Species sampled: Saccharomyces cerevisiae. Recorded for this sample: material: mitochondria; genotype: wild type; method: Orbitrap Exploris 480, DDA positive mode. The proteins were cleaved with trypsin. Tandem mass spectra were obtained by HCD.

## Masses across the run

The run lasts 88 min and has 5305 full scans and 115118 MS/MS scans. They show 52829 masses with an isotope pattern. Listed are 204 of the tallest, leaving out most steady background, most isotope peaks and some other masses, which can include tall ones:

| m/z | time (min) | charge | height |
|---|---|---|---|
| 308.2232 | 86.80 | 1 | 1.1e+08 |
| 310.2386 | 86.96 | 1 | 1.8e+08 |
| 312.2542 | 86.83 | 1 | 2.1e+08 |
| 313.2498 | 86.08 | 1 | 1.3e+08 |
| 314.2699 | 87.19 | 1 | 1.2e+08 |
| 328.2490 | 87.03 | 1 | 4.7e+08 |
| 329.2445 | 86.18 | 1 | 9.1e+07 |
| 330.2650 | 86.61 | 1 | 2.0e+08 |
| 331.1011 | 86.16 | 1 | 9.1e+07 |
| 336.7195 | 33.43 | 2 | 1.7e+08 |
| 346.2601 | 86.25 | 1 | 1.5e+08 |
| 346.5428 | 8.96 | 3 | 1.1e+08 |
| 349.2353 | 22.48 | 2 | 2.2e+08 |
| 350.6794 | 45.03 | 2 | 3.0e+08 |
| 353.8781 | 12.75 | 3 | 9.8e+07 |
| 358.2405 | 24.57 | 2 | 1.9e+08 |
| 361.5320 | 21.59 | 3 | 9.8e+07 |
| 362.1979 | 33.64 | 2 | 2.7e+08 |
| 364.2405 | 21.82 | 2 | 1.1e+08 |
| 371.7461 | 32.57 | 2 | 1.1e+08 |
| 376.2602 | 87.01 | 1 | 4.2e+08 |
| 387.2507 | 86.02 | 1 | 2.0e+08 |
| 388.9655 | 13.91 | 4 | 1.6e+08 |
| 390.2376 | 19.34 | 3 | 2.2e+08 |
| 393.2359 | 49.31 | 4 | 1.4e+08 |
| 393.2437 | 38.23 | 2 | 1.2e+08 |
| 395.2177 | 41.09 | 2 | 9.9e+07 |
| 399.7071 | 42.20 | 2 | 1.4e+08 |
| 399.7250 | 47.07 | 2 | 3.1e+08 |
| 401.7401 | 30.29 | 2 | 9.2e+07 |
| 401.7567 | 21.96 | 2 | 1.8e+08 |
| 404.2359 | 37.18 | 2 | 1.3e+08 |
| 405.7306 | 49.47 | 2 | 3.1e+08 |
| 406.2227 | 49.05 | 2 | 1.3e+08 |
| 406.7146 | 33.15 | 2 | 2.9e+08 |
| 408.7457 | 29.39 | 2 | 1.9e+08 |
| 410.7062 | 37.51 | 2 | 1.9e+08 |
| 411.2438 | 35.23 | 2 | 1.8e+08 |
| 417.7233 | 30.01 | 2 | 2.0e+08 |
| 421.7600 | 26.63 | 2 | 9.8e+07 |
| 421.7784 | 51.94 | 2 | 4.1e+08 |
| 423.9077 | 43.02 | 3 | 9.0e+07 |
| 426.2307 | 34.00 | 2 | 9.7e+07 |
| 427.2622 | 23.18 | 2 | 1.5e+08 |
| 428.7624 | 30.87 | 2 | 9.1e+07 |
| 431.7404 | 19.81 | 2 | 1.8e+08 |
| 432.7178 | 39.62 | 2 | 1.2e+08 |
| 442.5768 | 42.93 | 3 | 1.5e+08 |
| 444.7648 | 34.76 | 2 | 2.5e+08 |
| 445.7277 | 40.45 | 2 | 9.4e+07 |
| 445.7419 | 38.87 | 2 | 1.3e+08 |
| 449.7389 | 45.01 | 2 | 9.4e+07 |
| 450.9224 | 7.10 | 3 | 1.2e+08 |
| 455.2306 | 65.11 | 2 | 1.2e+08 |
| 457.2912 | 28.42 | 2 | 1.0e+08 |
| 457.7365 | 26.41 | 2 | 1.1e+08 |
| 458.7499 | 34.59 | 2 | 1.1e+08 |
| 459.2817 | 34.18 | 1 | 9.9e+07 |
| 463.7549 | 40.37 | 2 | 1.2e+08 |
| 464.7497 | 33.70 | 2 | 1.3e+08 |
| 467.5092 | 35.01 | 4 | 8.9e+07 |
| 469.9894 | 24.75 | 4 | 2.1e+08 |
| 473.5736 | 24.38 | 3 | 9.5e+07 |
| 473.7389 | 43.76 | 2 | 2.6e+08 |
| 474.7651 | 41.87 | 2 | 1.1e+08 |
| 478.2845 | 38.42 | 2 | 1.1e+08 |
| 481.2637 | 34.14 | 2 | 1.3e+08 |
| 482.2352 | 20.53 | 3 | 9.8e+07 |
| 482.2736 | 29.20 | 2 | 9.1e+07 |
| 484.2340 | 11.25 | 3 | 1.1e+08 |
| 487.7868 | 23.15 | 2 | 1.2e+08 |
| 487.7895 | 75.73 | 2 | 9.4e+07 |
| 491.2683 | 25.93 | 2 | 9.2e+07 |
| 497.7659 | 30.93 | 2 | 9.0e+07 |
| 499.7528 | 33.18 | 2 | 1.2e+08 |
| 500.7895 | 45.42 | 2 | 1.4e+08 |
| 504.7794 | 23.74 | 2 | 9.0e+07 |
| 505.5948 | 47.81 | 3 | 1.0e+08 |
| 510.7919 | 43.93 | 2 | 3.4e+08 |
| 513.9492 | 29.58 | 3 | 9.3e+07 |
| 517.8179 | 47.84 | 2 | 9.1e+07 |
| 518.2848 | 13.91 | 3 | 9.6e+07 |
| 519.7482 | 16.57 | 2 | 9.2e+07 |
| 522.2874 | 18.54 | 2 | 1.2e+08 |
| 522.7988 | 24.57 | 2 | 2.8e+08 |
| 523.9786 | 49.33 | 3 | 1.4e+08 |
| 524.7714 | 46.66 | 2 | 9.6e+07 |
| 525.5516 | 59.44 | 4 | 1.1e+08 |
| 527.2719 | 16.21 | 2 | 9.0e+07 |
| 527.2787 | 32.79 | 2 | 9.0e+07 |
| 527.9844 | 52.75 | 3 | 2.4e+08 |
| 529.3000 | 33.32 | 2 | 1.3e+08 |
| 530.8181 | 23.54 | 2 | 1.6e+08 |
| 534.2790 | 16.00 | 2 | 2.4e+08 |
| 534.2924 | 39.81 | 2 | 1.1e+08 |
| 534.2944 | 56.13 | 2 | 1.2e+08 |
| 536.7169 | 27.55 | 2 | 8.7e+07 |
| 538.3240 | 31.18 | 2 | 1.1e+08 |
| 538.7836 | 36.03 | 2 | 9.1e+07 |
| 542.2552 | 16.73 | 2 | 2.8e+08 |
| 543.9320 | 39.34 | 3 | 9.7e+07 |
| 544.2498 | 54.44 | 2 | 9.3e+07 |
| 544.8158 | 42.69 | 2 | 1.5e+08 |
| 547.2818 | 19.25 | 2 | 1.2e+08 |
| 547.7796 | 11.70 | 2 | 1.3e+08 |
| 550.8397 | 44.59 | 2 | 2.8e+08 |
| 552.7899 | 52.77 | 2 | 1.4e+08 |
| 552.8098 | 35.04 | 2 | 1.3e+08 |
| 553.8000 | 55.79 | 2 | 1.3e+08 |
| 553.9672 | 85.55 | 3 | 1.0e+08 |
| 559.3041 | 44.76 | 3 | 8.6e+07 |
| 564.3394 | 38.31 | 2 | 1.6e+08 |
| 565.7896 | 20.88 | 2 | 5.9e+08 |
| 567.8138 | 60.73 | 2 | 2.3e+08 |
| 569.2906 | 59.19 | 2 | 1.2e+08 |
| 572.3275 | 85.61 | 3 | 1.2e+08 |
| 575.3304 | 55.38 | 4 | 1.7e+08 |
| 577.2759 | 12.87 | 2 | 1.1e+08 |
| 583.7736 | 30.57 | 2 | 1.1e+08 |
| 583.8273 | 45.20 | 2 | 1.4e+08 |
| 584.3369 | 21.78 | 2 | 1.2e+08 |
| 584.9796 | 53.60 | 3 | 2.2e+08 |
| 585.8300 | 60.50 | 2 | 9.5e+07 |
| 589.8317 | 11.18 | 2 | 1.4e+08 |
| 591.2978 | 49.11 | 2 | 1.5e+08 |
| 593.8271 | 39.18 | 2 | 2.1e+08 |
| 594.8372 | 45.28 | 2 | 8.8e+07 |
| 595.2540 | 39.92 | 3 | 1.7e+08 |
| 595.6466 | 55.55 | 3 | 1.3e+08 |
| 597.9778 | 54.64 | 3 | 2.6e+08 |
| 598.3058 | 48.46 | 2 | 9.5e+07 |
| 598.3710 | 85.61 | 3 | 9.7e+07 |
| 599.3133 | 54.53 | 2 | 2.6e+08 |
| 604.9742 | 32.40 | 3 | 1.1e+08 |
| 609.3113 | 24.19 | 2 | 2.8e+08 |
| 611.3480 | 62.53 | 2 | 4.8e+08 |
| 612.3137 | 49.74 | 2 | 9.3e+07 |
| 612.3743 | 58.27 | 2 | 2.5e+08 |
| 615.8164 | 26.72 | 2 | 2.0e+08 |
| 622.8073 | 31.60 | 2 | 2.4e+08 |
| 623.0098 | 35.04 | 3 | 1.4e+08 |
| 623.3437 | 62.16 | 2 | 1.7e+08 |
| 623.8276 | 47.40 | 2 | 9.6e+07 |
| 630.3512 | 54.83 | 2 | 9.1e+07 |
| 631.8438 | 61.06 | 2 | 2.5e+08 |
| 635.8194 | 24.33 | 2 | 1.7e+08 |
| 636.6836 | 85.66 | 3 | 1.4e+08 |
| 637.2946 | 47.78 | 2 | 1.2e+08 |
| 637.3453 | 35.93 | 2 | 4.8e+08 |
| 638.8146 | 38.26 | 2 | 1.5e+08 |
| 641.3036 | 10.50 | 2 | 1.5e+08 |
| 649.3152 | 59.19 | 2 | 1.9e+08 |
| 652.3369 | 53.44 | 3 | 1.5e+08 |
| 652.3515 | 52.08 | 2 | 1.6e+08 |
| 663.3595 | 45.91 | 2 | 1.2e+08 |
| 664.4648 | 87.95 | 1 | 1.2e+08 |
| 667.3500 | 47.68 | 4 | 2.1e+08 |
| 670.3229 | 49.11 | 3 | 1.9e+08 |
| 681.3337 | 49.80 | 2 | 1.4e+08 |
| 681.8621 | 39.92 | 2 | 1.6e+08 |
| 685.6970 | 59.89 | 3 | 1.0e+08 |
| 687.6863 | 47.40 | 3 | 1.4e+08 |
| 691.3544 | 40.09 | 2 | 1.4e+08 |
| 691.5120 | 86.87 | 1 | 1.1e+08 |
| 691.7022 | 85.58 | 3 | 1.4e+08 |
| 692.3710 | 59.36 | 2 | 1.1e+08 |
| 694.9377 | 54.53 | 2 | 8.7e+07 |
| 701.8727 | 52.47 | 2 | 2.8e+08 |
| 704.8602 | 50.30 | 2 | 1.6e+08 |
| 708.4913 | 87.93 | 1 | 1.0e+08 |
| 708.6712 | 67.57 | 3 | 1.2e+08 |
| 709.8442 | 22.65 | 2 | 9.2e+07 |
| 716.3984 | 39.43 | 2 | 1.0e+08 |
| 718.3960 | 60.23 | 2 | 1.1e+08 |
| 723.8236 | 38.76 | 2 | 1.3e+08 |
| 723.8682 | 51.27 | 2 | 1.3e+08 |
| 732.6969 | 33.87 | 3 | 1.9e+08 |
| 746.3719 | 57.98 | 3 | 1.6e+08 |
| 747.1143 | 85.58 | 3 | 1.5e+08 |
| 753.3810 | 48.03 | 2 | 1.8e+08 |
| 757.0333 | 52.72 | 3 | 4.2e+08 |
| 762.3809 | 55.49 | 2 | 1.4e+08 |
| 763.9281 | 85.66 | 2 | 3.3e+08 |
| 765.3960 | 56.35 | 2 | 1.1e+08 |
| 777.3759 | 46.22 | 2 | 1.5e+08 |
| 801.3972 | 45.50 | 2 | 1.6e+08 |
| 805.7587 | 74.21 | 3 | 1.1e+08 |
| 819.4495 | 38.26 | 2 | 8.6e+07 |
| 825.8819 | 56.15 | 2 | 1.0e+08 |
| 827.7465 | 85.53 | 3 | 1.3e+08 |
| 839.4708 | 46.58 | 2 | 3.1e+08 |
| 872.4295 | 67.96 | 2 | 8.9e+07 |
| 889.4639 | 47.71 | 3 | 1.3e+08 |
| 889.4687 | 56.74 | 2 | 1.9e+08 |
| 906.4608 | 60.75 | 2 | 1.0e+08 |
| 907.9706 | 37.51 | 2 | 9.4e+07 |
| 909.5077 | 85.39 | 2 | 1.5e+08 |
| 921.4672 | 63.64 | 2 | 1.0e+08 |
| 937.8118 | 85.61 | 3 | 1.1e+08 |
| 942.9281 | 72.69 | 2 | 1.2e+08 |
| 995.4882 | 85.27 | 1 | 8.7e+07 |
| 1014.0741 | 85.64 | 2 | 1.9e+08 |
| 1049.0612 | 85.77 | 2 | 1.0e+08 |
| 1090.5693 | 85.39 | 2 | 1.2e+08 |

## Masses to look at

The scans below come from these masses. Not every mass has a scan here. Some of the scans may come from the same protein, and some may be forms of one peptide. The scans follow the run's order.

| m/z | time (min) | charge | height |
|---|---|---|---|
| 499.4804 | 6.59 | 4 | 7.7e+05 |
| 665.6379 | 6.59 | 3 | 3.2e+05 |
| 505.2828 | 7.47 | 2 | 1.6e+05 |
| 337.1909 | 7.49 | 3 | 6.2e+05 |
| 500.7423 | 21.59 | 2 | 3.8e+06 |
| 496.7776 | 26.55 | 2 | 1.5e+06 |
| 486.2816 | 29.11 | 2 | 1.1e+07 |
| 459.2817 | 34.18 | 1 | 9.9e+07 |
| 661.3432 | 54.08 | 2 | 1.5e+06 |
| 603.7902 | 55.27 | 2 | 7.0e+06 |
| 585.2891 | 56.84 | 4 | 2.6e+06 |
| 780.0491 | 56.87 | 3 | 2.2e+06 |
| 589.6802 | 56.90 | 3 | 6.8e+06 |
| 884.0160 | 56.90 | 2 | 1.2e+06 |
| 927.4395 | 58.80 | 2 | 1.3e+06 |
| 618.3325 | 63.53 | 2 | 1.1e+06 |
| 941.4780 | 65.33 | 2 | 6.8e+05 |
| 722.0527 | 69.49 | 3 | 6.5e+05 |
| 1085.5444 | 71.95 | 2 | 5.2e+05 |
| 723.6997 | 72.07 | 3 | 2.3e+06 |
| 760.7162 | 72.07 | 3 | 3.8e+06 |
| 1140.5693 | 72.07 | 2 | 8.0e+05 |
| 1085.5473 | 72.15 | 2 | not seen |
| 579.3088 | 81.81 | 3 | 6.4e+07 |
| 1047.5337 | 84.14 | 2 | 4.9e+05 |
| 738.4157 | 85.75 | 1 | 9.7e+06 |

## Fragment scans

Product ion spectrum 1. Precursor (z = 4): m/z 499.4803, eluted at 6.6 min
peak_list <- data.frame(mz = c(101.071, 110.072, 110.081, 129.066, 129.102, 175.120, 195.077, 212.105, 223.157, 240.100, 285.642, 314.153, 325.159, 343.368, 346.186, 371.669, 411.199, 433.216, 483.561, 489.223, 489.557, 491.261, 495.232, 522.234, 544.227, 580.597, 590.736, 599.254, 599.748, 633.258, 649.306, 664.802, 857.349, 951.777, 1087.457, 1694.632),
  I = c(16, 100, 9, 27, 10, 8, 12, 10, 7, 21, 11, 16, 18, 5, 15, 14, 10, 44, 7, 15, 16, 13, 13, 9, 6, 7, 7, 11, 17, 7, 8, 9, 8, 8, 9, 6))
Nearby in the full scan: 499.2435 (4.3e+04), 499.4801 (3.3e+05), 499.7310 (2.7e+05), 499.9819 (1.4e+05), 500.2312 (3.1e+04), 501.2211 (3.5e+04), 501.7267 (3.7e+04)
Peak identities:
* 175.12 = y1 +R
* 346.19 = y3 +GN
* 433.22 = y4 +S
* 285.64 = y5^2 +H
* 314.15 = y6^2 +G
* 371.67 = y7^2 +D
* 857.35 = y8 +D
* 1087.46 = y10 +ET
* 544.23 = y10^2
* 664.80 = y12^2 +LQ
* 489.22 = y13^3 +H
* 522.23 = y14^3 +V
* 599.25 = y11-H2O^2
* 599.75 = y11-NH3^2
* 240.10 = b2-NH3
* 649.31 = b6-H2O
* 325.16 = b6-H2O^2
* 101.07 = a1
* 495.23 = parent-NH3^4
* 411.20 = internal-SSVH
* 110.07 = Imm-H
* 489.56 = y13^3 iso1
Candidates:
- QQSSVHLQETDDGHSGNR: near certain, 99%
Protein: Meiotic sister-chromatid recombination protein 6, mitochondrial (MSC6, Q08818)

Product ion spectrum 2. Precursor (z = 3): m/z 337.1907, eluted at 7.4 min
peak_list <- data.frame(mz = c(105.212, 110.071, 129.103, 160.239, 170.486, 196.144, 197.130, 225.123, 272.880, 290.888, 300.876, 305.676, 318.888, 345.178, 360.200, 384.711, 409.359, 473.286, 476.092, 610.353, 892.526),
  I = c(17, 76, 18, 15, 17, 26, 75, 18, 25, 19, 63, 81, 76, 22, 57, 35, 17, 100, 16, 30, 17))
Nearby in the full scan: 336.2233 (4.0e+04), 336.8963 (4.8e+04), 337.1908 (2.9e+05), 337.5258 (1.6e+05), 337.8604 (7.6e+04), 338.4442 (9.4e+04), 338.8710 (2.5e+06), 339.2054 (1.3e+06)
Peak identities:
* 360.20 = y3 +NAR
* 473.29 = y4 +L
* 305.68 = y5^2 +H
* 384.71 = y7^2 +GT
* 225.12 = b2-NH3
* 110.07 = Imm-H
Candidates:
- QLGTHLNAR: near certain, 99%
Protein: Meiotic sister-chromatid recombination protein 6, mitochondrial (MSC6, Q08818)

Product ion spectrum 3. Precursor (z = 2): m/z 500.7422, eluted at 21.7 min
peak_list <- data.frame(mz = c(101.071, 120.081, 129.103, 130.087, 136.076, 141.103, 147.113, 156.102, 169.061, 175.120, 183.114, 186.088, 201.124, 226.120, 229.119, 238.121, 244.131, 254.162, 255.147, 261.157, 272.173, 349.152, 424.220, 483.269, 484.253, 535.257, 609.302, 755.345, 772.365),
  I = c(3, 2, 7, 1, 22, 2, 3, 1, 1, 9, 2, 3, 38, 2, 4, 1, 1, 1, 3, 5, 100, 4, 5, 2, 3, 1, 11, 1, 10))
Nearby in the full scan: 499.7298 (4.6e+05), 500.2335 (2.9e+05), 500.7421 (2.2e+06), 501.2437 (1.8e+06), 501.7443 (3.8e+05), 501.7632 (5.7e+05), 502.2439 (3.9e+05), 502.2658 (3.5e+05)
Peak identities:
* 147.11 = y1 +K
* 261.16 = y2 +N
* 424.22 = y3 +Y
* 609.30 = y5 +GQ
* 772.37 = y6 +Y
* 229.12 = b2 +DL
* 129.10 = y1-H2O
* 130.09 = y1-NH3
* 244.13 = y2-NH3
* 535.26 = y4-NH3
* 755.35 = y6-NH3
* 201.12 = a2
* 186.09 = internal-GQ
* 349.15 = internal-YGQ
* 101.07 = Imm-Q
* 136.08 = Imm-Y
Candidates:
- DLYGQYNK: near certain, 99%
Protein: Meiotic sister-chromatid recombination protein 6, mitochondrial (MSC6, Q08818)

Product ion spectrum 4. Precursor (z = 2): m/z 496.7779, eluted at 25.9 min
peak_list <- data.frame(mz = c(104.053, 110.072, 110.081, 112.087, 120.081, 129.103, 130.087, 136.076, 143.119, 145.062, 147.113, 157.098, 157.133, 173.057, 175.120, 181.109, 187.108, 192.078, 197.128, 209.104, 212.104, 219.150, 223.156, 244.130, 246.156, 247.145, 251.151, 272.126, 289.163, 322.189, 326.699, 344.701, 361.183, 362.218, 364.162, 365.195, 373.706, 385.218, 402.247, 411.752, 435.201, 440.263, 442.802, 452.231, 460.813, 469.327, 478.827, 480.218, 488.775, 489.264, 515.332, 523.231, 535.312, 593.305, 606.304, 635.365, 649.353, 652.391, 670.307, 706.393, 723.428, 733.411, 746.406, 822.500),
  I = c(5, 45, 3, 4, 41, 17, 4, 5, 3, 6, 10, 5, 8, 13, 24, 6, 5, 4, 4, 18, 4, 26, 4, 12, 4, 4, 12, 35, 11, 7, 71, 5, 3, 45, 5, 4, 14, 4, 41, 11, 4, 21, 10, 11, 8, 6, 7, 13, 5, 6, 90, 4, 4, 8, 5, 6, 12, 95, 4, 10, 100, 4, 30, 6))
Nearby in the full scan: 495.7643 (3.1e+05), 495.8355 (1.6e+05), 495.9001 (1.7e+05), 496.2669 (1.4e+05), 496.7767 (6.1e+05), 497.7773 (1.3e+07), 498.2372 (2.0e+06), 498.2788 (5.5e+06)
Peak identities:
* 147.11 = y1 +K
* 535.31 = y5
* 649.35 = y6 +N
* 746.41 = y7 +P
* 373.71 = y7^2
* 247.15 = b2 +VF
* 129.10 = y1-H2O
* 130.09 = y1-NH3
* 365.20 = y7-NH3^2
* 219.15 = a2
* 120.08 = Imm-F
Candidates:
- VFPNSTSLK: very likely, 90%
Protein: Meiotic sister-chromatid recombination protein 6, mitochondrial (MSC6, Q08818)

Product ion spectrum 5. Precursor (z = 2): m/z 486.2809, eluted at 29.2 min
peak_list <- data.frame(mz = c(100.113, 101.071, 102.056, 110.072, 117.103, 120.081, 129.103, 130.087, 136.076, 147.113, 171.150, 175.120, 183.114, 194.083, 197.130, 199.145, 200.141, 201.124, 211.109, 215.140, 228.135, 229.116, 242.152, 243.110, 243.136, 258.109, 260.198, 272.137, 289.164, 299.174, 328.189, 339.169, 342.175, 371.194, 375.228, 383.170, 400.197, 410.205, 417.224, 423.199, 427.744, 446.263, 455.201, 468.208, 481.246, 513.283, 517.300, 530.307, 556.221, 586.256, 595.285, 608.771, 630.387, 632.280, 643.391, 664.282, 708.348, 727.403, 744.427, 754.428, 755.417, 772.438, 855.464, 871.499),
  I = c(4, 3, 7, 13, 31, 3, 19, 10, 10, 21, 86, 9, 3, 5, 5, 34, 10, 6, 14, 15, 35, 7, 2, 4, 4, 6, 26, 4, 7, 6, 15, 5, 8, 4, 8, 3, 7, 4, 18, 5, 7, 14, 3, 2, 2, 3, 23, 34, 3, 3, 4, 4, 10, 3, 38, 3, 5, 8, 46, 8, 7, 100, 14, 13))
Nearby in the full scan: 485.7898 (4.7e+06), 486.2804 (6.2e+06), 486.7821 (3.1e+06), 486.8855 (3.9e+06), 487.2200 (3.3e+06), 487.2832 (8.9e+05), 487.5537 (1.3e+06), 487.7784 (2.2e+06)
Peak identities:
* 147.11 = y1 +K
* 260.20 = y2 +L
* 375.23 = y3 +D
* 446.26 = y4 +A
* 517.30 = y5 +A
* 630.39 = y6 +L
* 744.43 = y7 +N
* 228.14 = b2 +VQ
* 342.18 = b3 +N
* 129.10 = y1-H2O
* 130.09 = y1-NH3
* 727.40 = y7-NH3
* 855.46 = y8-NH3
* 427.74 = y8-H2O^2
* 211.11 = b2-NH3
* 200.14 = a2
* 258.11 = internal-AAD
* 299.17 = internal-NLA
* 371.19 = internal-LAAD
* 101.07 = Imm-Q
Candidates:
- VQNLAADLK: near certain, 99%
Protein: Meiotic sister-chromatid recombination protein 6, mitochondrial (MSC6, Q08818)

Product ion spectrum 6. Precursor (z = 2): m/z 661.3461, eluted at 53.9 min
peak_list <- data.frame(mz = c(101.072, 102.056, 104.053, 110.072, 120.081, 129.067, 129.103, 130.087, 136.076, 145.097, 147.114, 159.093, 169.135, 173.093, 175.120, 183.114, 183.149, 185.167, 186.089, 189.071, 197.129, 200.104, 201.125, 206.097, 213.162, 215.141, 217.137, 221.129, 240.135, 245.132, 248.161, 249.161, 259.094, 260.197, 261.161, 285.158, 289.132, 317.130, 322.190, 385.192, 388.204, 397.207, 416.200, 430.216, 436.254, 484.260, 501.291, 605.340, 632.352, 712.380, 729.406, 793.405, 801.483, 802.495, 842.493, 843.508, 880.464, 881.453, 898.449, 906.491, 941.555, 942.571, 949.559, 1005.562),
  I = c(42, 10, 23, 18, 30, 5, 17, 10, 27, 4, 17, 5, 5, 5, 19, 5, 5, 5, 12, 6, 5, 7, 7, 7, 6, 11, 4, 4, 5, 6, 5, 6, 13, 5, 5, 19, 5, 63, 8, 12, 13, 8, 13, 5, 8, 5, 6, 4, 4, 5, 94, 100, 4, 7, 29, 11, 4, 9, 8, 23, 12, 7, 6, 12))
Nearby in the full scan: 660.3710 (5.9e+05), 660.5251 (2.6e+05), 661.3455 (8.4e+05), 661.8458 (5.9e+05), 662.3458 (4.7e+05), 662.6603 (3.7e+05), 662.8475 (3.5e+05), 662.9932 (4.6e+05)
Peak identities:
* 175.12 = y1 +R
* 793.41 = y6
* 397.21 = y6^2
* 906.49 = y7 +L
* 1005.56 = y8 +V
* 189.07 = b2 +MG
* 317.13 = b3 +Q
* 416.20 = b4 +V
* 632.35 = y5-CH4SO
* 729.41 = y6-CH4SO
* 842.49 = y7-CH4SO
* 289.13 = a3
* 388.20 = a4
* 285.16 = internal-GQV
* 101.07 = Imm-Q
* 104.05 = Imm-M
* 120.08 = Imm-F
Candidates:
- MGQVLPFNM[Oxidation]IR: near certain, 99%
Protein: Meiotic sister-chromatid recombination protein 6, mitochondrial (MSC6, Q08818)

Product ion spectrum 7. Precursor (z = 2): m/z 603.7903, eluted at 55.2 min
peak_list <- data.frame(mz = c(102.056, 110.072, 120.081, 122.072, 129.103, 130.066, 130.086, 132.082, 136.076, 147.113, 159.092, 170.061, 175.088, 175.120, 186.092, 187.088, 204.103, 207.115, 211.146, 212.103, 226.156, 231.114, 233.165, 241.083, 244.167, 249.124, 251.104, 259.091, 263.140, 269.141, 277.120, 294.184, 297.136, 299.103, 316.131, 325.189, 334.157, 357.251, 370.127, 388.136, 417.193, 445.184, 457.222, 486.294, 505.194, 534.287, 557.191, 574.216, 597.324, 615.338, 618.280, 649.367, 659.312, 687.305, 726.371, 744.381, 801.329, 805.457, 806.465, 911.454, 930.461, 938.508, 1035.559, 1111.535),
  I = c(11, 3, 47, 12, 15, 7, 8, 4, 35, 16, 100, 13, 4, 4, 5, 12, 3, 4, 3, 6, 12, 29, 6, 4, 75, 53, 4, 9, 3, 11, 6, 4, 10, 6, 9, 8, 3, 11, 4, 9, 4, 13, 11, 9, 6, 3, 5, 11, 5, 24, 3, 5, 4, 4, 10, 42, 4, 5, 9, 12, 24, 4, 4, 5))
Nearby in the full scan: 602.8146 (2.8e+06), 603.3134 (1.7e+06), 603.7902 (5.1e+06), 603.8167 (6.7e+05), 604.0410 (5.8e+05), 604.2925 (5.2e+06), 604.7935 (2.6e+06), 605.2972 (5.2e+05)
Peak identities:
* 147.11 = y1 +K
* 244.17 = y2 +P
* 357.25 = y3 +L
* 486.29 = y4 +E
* 615.34 = y5 +E
* 744.38 = y6 +E
* 930.46 = y7 +W
* 277.12 = b2 +EF
* 129.10 = y1-H2O
* 130.09 = y1-NH3
* 226.16 = y2-H2O
* 597.32 = y5-H2O
* 726.37 = y6-H2O
* 457.22 = y7-NH3^2
* 445.18 = b3-H2O
* 102.06 = a1
* 249.12 = a2
* 211.15 = internal-LP
* 316.13 = internal-WE
* 334.16 = internal-FW
* 370.13 = internal-EEE-H2O
* 388.14 = internal-EEE
* 574.22 = internal-WEEE
* 120.08 = Imm-F
* 159.09 = Imm-W
Candidates:
- EFWEEELPK: near certain, 99%
Protein: Meiotic sister-chromatid recombination protein 6, mitochondrial (MSC6, Q08818)

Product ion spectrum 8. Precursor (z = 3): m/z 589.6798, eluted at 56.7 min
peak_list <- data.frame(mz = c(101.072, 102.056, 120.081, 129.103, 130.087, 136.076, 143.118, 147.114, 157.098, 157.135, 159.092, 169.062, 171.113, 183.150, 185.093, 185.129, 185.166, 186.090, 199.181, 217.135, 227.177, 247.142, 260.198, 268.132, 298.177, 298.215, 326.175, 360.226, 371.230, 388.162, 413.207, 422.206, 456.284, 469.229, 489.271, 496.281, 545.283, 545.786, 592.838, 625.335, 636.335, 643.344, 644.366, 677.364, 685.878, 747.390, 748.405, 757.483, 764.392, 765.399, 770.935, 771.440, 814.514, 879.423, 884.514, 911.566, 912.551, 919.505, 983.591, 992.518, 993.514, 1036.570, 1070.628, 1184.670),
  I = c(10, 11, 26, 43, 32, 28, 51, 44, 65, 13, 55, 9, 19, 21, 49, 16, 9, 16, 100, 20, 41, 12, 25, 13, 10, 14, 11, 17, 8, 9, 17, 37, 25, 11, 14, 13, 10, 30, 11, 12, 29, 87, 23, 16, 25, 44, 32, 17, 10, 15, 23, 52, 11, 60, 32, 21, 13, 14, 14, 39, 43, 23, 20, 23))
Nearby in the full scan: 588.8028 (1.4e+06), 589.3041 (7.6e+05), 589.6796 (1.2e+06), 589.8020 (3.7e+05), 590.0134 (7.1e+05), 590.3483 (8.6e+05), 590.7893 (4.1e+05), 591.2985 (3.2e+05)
Peak identities:
* 147.11 = y1 +K
* 260.20 = y2 +I
* 489.27 = y4 +DN
* 643.34 = y6 +PG
* 771.44 = y7 +K
* 884.51 = y8 +I
* 983.59 = y9 +V
* 1070.63 = y10 +S
* 1184.67 = y11 +N
* 592.84 = y11^2
* 685.88 = y12^2 +W
* 770.94 = y14^2 +AV
* 227.18 = b2 +IL
* 298.22 = b3 +A
* 129.10 = y1-H2O
* 130.09 = y1-NH3
* 625.34 = y6-H2O
* 677.36 = y12-NH3^2
* 199.18 = a2
* 388.16 = internal-WNS
* 159.09 = Imm-W
Candidates:
- ILAVWNSVIKPGDNIK: near certain, 99%
Protein: Meiotic sister-chromatid recombination protein 6, mitochondrial (MSC6, Q08818)

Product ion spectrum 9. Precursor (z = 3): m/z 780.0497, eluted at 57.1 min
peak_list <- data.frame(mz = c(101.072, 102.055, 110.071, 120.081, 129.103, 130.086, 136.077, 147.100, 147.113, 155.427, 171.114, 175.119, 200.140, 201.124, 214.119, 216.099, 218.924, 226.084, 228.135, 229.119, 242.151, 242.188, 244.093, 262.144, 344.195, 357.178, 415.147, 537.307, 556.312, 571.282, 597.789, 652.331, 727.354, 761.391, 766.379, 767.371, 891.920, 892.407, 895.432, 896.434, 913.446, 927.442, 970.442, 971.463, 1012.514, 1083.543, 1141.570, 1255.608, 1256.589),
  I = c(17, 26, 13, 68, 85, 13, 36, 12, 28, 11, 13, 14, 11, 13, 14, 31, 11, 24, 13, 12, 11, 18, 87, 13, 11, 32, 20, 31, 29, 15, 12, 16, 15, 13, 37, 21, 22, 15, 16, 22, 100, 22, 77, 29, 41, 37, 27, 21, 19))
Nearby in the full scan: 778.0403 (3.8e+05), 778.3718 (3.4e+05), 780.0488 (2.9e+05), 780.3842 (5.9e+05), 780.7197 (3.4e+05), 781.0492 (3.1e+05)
Peak identities:
* 147.11 = y1 +K
* 262.14 = y2 +D
* 537.31 = y4 +FK
* 652.33 = y5 +D
* 766.38 = y6 +N
* 913.45 = y7 +F
* 1012.51 = y8 +V
* 1141.57 = y9 +E
* 571.28 = y9^2
* 1255.61 = y10 +N
* 891.92 = y15^2
* 927.44 = y16^2 +A
* 244.09 = b2 +NE
* 357.18 = b3 +L
* 556.31 = b5 +KA
* 970.44 = b9
* 1083.54 = b10 +I
* 129.10 = y1-H2O
* 130.09 = y1-NH3
* 895.43 = y7-H2O
* 896.43 = y7-NH3
* 226.08 = b2-H2O
* 892.41 = b16-H2O^2
* 216.10 = a2
* 200.14 = internal-KA
* 201.12 = internal-DI-CO
* 228.14 = internal-IN
* 229.12 = internal-DI
* 242.19 = internal-LK
* 415.15 = internal-PDSD
* 102.06 = Imm-E
* 120.08 = Imm-F
Candidates:
- NELKAPDSDINEVFNDFKDK: near certain, 99%
Protein: Meiotic sister-chromatid recombination protein 6, mitochondrial (MSC6, Q08818)

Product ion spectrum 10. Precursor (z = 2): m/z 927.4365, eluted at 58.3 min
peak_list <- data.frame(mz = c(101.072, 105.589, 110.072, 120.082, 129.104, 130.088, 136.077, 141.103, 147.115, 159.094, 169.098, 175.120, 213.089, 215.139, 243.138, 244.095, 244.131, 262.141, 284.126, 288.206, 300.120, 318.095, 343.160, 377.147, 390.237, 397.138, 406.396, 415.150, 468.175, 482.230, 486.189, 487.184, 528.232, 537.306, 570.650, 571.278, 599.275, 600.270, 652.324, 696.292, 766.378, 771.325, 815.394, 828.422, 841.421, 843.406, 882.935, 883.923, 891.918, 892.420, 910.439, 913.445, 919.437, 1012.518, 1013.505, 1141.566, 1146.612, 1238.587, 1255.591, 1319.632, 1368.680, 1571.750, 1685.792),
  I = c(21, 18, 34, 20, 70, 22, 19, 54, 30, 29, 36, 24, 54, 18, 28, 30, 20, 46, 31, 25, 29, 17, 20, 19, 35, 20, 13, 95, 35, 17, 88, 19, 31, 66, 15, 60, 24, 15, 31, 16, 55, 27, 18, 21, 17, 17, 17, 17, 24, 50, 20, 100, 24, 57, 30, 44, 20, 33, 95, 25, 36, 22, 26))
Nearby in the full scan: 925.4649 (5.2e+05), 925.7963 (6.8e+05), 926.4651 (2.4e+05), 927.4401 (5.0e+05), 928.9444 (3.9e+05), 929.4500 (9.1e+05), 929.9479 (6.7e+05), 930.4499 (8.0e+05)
Against scan 9, this peptide measures about 484.27 Da lighter. Recurring here: that scan's y5, y6, y7, y8, y9, y9^2, y10 and y15^2. Shifted by that mass: that scan's b10 to 599.28 (b6 here).
Peak identities:
* 147.12 = y1 +K
* 262.14 = y2 +D
* 390.24 = y3 +K
* 537.31 = y4 +F
* 652.32 = y5 +D
* 766.38 = y6 +N
* 913.45 = y7 +F
* 1012.52 = y8 +V
* 1141.57 = y9 +E
* 571.28 = y9^2
* 1255.59 = y10 +N
* 1368.68 = y11 +I
* 1685.79 = y14 +DSD
* 843.41 = y14^2
* 891.92 = y15^2 +P
* 169.10 = b2 +AP
* 284.13 = b3 +D
* 486.19 = b5 +SD
* 599.28 = b6 +I
* 129.10 = y1-H2O
* 130.09 = y1-NH3
* 244.13 = y2-H2O
* 1238.59 = y10-NH3
* 468.18 = b5-H2O
* 696.29 = b7-NH3
* 141.10 = a2
* 213.09 = internal-PD
* 244.10 = internal-NE
* 300.12 = internal-PDS
* 318.10 = internal-DSD
* 343.16 = internal-DIN
* 377.15 = internal-FND
* 415.15 = internal-PDSD
* 528.23 = internal-PDSDI
* 120.08 = Imm-F
* 892.42 = y15^2 iso1
Candidates:
- APDSDINEVFNDFKDK: near certain, 99%
Protein: Meiotic sister-chromatid recombination protein 6, mitochondrial (MSC6, Q08818)

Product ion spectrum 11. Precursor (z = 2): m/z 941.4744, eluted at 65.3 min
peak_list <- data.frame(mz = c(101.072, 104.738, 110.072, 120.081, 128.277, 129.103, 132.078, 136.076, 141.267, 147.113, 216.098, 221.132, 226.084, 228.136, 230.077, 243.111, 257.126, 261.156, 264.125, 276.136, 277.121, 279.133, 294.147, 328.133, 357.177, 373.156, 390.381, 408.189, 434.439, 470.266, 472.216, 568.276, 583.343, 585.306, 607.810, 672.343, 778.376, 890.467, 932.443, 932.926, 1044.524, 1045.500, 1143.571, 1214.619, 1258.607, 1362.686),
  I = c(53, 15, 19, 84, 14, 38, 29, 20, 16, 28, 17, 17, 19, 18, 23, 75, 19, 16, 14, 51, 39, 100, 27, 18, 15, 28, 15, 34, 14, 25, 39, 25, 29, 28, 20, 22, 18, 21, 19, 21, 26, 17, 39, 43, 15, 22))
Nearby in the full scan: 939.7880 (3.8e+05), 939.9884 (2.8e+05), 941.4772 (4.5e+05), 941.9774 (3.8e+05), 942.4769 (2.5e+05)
Peak identities:
* 294.15 = y2 +QF
* 408.19 = y3 +N
* 216.10 = b2 +NT
* 472.22 = b4 +QQ
* 585.31 = b5 +L
* 672.34 = b6 +S
* 1143.57 = b10
* 1214.62 = b11 +A
* 607.81 = b11^2
* 276.14 = y2-H2O
* 277.12 = y2-NH3
* 568.28 = b5-NH3
* 101.07 = Imm-Q
* 120.08 = Imm-F
Candidates:
- NTQQLSDKEVAFINQF: near certain, 99%
Protein: Meiotic sister-chromatid recombination protein 6, mitochondrial (MSC6, Q08818)

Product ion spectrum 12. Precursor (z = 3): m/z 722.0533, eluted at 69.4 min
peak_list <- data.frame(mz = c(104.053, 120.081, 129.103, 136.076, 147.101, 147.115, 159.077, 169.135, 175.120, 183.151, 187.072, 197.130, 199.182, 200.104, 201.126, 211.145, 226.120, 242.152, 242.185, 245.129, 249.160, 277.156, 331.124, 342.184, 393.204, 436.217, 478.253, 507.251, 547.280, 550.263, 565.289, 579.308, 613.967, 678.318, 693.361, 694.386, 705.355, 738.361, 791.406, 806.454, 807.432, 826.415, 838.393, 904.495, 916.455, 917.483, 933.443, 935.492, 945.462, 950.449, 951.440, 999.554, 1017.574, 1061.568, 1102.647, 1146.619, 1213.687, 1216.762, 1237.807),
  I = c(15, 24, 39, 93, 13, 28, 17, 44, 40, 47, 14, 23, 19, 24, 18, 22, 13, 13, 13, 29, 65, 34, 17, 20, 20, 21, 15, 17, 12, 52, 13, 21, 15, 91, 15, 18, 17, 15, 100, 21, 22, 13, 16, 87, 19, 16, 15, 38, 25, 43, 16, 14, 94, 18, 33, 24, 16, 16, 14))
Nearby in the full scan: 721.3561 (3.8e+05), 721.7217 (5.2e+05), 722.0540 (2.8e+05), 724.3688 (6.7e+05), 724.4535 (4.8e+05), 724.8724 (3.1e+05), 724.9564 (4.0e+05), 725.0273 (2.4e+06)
Peak identities:
* 175.12 = y1 +R
* 436.22 = y4 +SSS
* 550.26 = y5 +N
* 678.32 = y6 +Q
* 791.41 = y7 +L
* 904.50 = y8 +L
* 1017.57 = y9 +I
* 1213.69 = y11 +PV
* 277.16 = b2 +YL
* 507.25 = b4 +ET
* 950.45 = b8
* 245.13 = y2-NH3
* 999.55 = y9-H2O
* 935.49 = y17-NH3^2
* 933.44 = b8-NH3
* 249.16 = a2
* 169.14 = internal-PV-CO
* 197.13 = internal-PV
* 201.13 = internal-IS
* 242.15 = internal-LQ
* 331.12 = internal-SEN
* 136.08 = Imm-Y
Candidates:
- YLETISENPVILLQNSSSR at M+1: near certain, 98%
Protein: Meiotic sister-chromatid recombination protein 6, mitochondrial (MSC6, Q08818)

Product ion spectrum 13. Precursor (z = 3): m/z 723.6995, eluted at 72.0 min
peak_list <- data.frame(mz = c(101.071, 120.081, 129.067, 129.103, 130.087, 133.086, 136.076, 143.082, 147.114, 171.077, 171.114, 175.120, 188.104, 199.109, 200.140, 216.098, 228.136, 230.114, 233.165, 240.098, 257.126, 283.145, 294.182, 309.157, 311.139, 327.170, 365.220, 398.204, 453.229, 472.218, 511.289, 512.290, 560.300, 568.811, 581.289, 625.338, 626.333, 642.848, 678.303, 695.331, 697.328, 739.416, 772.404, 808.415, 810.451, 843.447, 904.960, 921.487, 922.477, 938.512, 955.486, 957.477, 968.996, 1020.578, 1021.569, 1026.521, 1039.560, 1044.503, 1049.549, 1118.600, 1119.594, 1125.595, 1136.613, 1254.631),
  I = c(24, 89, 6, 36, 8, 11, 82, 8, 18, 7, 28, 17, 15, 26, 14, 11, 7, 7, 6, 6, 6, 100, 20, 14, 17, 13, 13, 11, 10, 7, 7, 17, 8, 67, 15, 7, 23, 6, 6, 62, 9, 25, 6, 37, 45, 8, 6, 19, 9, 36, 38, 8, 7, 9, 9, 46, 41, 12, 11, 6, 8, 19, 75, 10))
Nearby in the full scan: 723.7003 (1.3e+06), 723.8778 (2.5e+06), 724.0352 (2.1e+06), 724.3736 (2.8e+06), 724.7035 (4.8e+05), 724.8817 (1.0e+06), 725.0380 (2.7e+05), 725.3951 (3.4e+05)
Relative to scan 11, the neutral mass is about 287.14 Da heavier. Shared peaks include scan 11's b2 and b4. Shifted by that mass: that scan's y2 to 581.29 (y4 here), y3 to 695.33 (y5 here).
Peak identities:
* 175.12 = y1 +R
* 453.23 = y3 +FM
* 581.29 = y4 +Q
* 695.33 = y5 +N
* 808.42 = y6 +I
* 955.49 = y7 +F
* 1026.52 = y8 +A
* 1125.60 = y9 +V
* 1254.63 = y10 +E
* 216.10 = b2 +NT
* 472.22 = b4 +QQ
* 1044.50 = b9
* 678.30 = y5-NH3
* 904.96 = y15-NH3^2
* 188.10 = a2
* 101.07 = Imm-Q
* 120.08 = Imm-F
Candidates:
- NTQQLSDKEVAFINQFMR: near certain, 99%
Protein: Meiotic sister-chromatid recombination protein 6, mitochondrial (MSC6, Q08818)

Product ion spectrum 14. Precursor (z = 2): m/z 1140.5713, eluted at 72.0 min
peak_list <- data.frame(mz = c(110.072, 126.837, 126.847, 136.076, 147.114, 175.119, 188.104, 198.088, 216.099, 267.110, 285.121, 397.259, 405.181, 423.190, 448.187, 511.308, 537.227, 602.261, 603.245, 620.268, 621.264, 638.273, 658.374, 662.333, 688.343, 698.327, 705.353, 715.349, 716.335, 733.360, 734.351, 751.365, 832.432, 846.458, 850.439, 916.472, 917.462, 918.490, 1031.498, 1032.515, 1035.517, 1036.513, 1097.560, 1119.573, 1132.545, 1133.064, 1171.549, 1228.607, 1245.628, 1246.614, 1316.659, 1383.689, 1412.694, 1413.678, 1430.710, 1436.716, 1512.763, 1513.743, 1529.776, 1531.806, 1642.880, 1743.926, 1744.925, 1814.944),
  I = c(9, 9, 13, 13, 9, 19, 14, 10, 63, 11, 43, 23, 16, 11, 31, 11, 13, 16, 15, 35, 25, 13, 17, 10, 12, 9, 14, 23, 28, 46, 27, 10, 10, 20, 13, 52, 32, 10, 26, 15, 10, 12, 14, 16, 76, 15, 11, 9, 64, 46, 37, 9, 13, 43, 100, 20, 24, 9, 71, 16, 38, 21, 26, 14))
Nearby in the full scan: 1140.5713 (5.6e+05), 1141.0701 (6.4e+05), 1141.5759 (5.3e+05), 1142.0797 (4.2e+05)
Peak identities:
* 147.11 = y1 +K
* 397.26 = y3 +HL
* 511.31 = y4 +N
* 658.37 = y5 +F
* 916.47 = y8 +SGN
* 1031.50 = y9 +D
* 1132.55 = y10 +T
* 1245.63 = y11 +L
* 1316.66 = y12 +A
* 1430.71 = y13 +N
* 1529.78 = y14 +V
* 1642.88 = y15 +L
* 1743.93 = y16 +T
* 1814.94 = y17 +A
* 216.10 = b2 +NT
* 537.23 = b5 +SYA
* 638.27 = b6 +T
* 751.37 = b7 +L
* 850.44 = b8 +V
* 1035.52 = b10 +NA
* 1228.61 = y11-NH3
* 1412.69 = y13-H2O
* 1413.68 = y13-NH3
* 1512.76 = y14-NH3
* 198.09 = b2-H2O
* 285.12 = b3-H2O
* 448.19 = b4-H2O
* 620.27 = b6-H2O
* 621.26 = b6-NH3
* 733.36 = b7-H2O
* 734.35 = b7-NH3
* 832.43 = b8-H2O
* 188.10 = a2
* 423.19 = internal-TSYA
* 110.07 = Imm-H
* 136.08 = Imm-Y
* 1036.51 = b10 iso1
* 1744.93 = y16 iso1
Candidates:
- NTSYATLVNALTDSGNFNHLK: near certain, 99%
Protein: Meiotic sister-chromatid recombination protein 6, mitochondrial (MSC6, Q08818)

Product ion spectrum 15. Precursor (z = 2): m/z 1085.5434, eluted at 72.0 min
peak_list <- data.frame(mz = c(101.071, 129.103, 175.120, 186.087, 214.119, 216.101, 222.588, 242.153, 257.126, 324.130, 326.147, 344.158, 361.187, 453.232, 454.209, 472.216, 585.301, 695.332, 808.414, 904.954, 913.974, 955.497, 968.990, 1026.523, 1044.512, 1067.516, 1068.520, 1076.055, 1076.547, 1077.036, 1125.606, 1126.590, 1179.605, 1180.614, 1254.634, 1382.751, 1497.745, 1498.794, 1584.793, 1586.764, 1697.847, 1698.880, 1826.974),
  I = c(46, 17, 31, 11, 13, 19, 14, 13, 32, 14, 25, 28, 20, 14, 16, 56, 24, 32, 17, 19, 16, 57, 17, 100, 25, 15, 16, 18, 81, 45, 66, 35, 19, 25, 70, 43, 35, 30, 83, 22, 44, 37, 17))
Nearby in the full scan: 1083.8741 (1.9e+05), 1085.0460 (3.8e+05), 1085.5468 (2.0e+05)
Peak identities:
* 175.12 = y1 +R
* 453.23 = y3 +FM
* 695.33 = y5 +NQ
* 808.41 = y6 +I
* 955.50 = y7 +F
* 1026.52 = y8 +A
* 1125.61 = y9 +V
* 1254.63 = y10 +E
* 1382.75 = y11 +K
* 1497.75 = y12 +D
* 1584.79 = y13 +S
* 1697.85 = y14 +L
* 216.10 = b2 +NT
* 344.16 = b3 +Q
* 472.22 = b4 +Q
* 585.30 = b5 +L
* 1044.51 = b9
* 904.95 = y15-NH3^2
* 968.99 = y16-NH3^2
* 326.15 = b3-H2O
* 454.21 = b4-H2O
* 1698.88 = b15-H2O
* 1076.06 = parent-H2O^2
* 1076.55 = parent-NH3^2
* 242.15 = internal-QL
* 257.13 = internal-QQ
* 101.07 = Imm-Q
Candidates:
- NTQQLSDKEVAFINQFMR at M+1: near certain, 99%
Protein: Meiotic sister-chromatid recombination protein 6, mitochondrial (MSC6, Q08818)

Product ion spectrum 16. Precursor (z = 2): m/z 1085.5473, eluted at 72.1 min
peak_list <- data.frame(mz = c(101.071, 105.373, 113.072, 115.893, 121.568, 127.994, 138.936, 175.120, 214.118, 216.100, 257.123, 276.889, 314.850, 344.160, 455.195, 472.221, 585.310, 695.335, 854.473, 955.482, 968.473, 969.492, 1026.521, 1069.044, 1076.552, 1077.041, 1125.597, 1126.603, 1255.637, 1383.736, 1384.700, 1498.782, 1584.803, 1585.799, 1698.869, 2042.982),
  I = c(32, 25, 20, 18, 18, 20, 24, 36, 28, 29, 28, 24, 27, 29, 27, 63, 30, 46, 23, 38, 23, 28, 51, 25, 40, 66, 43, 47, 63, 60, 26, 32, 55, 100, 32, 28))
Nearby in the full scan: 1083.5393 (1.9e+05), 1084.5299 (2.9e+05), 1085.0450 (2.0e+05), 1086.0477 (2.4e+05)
Peak identities:
* 175.12 = y1 +R
* 695.34 = y5
* 955.48 = y7 +FI
* 1026.52 = y8 +A
* 1125.60 = y9 +V
* 1584.80 = y13
* 216.10 = b2 +NT
* 344.16 = b3 +Q
* 472.22 = b4 +Q
* 585.31 = b5 +L
* 455.20 = b4-NH3
* 1698.87 = b15-H2O
* 1076.55 = parent-NH3^2
* 101.07 = Imm-Q
* 1126.60 = y9 iso1
* 1585.80 = y13 iso1
Candidates:
- NTQQLSDKEVAFINQFMR at M+1: near certain, 99%
Protein: Meiotic sister-chromatid recombination protein 6, mitochondrial (MSC6, Q08818)

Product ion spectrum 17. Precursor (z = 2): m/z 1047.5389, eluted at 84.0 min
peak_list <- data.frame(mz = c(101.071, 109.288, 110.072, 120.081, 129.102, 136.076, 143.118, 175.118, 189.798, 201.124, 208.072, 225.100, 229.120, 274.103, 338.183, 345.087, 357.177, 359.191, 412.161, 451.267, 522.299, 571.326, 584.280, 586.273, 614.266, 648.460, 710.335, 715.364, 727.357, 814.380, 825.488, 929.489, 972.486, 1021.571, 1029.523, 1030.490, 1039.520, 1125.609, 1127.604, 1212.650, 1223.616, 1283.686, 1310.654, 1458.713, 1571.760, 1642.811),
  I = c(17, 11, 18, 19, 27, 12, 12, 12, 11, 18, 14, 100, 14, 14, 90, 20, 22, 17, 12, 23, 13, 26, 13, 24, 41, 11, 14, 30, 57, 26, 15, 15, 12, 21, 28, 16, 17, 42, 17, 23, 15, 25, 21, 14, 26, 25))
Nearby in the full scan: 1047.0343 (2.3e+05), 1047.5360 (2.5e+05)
Peak identities:
* 175.12 = y1 +R
* 1021.57 = y8
* 1223.62 = y10 +SD
* 1310.65 = y11 +S
* 1571.76 = y13 +NF
* 1642.81 = y14 +A
* 225.10 = b2 +SH
* 338.18 = b3 +L
* 451.27 = b4 +L
* 522.30 = b5 +A
* 101.07 = Imm-Q
* 110.07 = Imm-H
* 120.08 = Imm-F
* 136.08 = Imm-Y
Candidates:
- SHLLANFSSDLLQELSYR at M+1: very likely, 85%
Protein: Meiotic sister-chromatid recombination protein 6, mitochondrial (MSC6, Q08818)

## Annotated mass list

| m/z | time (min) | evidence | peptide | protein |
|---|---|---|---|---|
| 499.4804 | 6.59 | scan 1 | QQSSVHLQETDDGHSGNR | MSC6 |
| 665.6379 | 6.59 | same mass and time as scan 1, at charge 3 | QQSSVHLQETDDGHSGNR | MSC6 |
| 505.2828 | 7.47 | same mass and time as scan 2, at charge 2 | QLGTHLNAR | MSC6 |
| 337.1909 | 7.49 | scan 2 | QLGTHLNAR | MSC6 |
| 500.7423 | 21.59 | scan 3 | DLYGQYNK | MSC6 |
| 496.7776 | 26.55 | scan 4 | VFPNSTSLK | MSC6 |
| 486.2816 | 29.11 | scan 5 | VQNLAADLK | MSC6 |
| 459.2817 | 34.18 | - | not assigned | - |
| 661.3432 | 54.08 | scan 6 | MGQVLPFNM[Oxidation]IR | MSC6 |
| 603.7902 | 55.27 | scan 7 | EFWEEELPK | MSC6 |
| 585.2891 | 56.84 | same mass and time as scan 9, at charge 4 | NELKAPDSDINEVFNDFKDK | MSC6 |
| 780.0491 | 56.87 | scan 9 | NELKAPDSDINEVFNDFKDK | MSC6 |
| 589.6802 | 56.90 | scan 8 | ILAVWNSVIKPGDNIK | MSC6 |
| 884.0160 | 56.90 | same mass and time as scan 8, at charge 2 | ILAVWNSVIKPGDNIK | MSC6 |
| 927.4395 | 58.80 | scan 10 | APDSDINEVFNDFKDK | MSC6 |
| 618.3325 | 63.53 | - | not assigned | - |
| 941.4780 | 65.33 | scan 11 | NTQQLSDKEVAFINQF | MSC6 |
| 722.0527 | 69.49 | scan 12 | YLETISENPVILLQNSSSR at M+1 | MSC6 |
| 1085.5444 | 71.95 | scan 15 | NTQQLSDKEVAFINQFMR at M+1 | MSC6 |
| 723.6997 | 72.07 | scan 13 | NTQQLSDKEVAFINQFMR | MSC6 |
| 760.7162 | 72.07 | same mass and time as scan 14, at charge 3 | NTSYATLVNALTDSGNFNHLK | MSC6 |
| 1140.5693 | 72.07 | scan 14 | NTSYATLVNALTDSGNFNHLK | MSC6 |
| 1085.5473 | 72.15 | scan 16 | NTQQLSDKEVAFINQFMR at M+1 | MSC6 |
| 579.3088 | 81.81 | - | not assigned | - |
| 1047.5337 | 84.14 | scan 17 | SHLLANFSSDLLQELSYR at M+1 | MSC6 |
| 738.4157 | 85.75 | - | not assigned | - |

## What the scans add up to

- Scans 1, 2, 3, 4, 5, 6, 7, 8, 9, 10, 11, 12, 13, 14, 15, 16 and 17: 15 peptides of Meiotic sister-chromatid recombination protein 6, mitochondrial (MSC6, Q08818). These scans cover residues 30-47, 57-85, 102-119, 168-186, 222-232, 282-289, 325-333, 355-400, 538-546 and 644-661 of its 692 residues.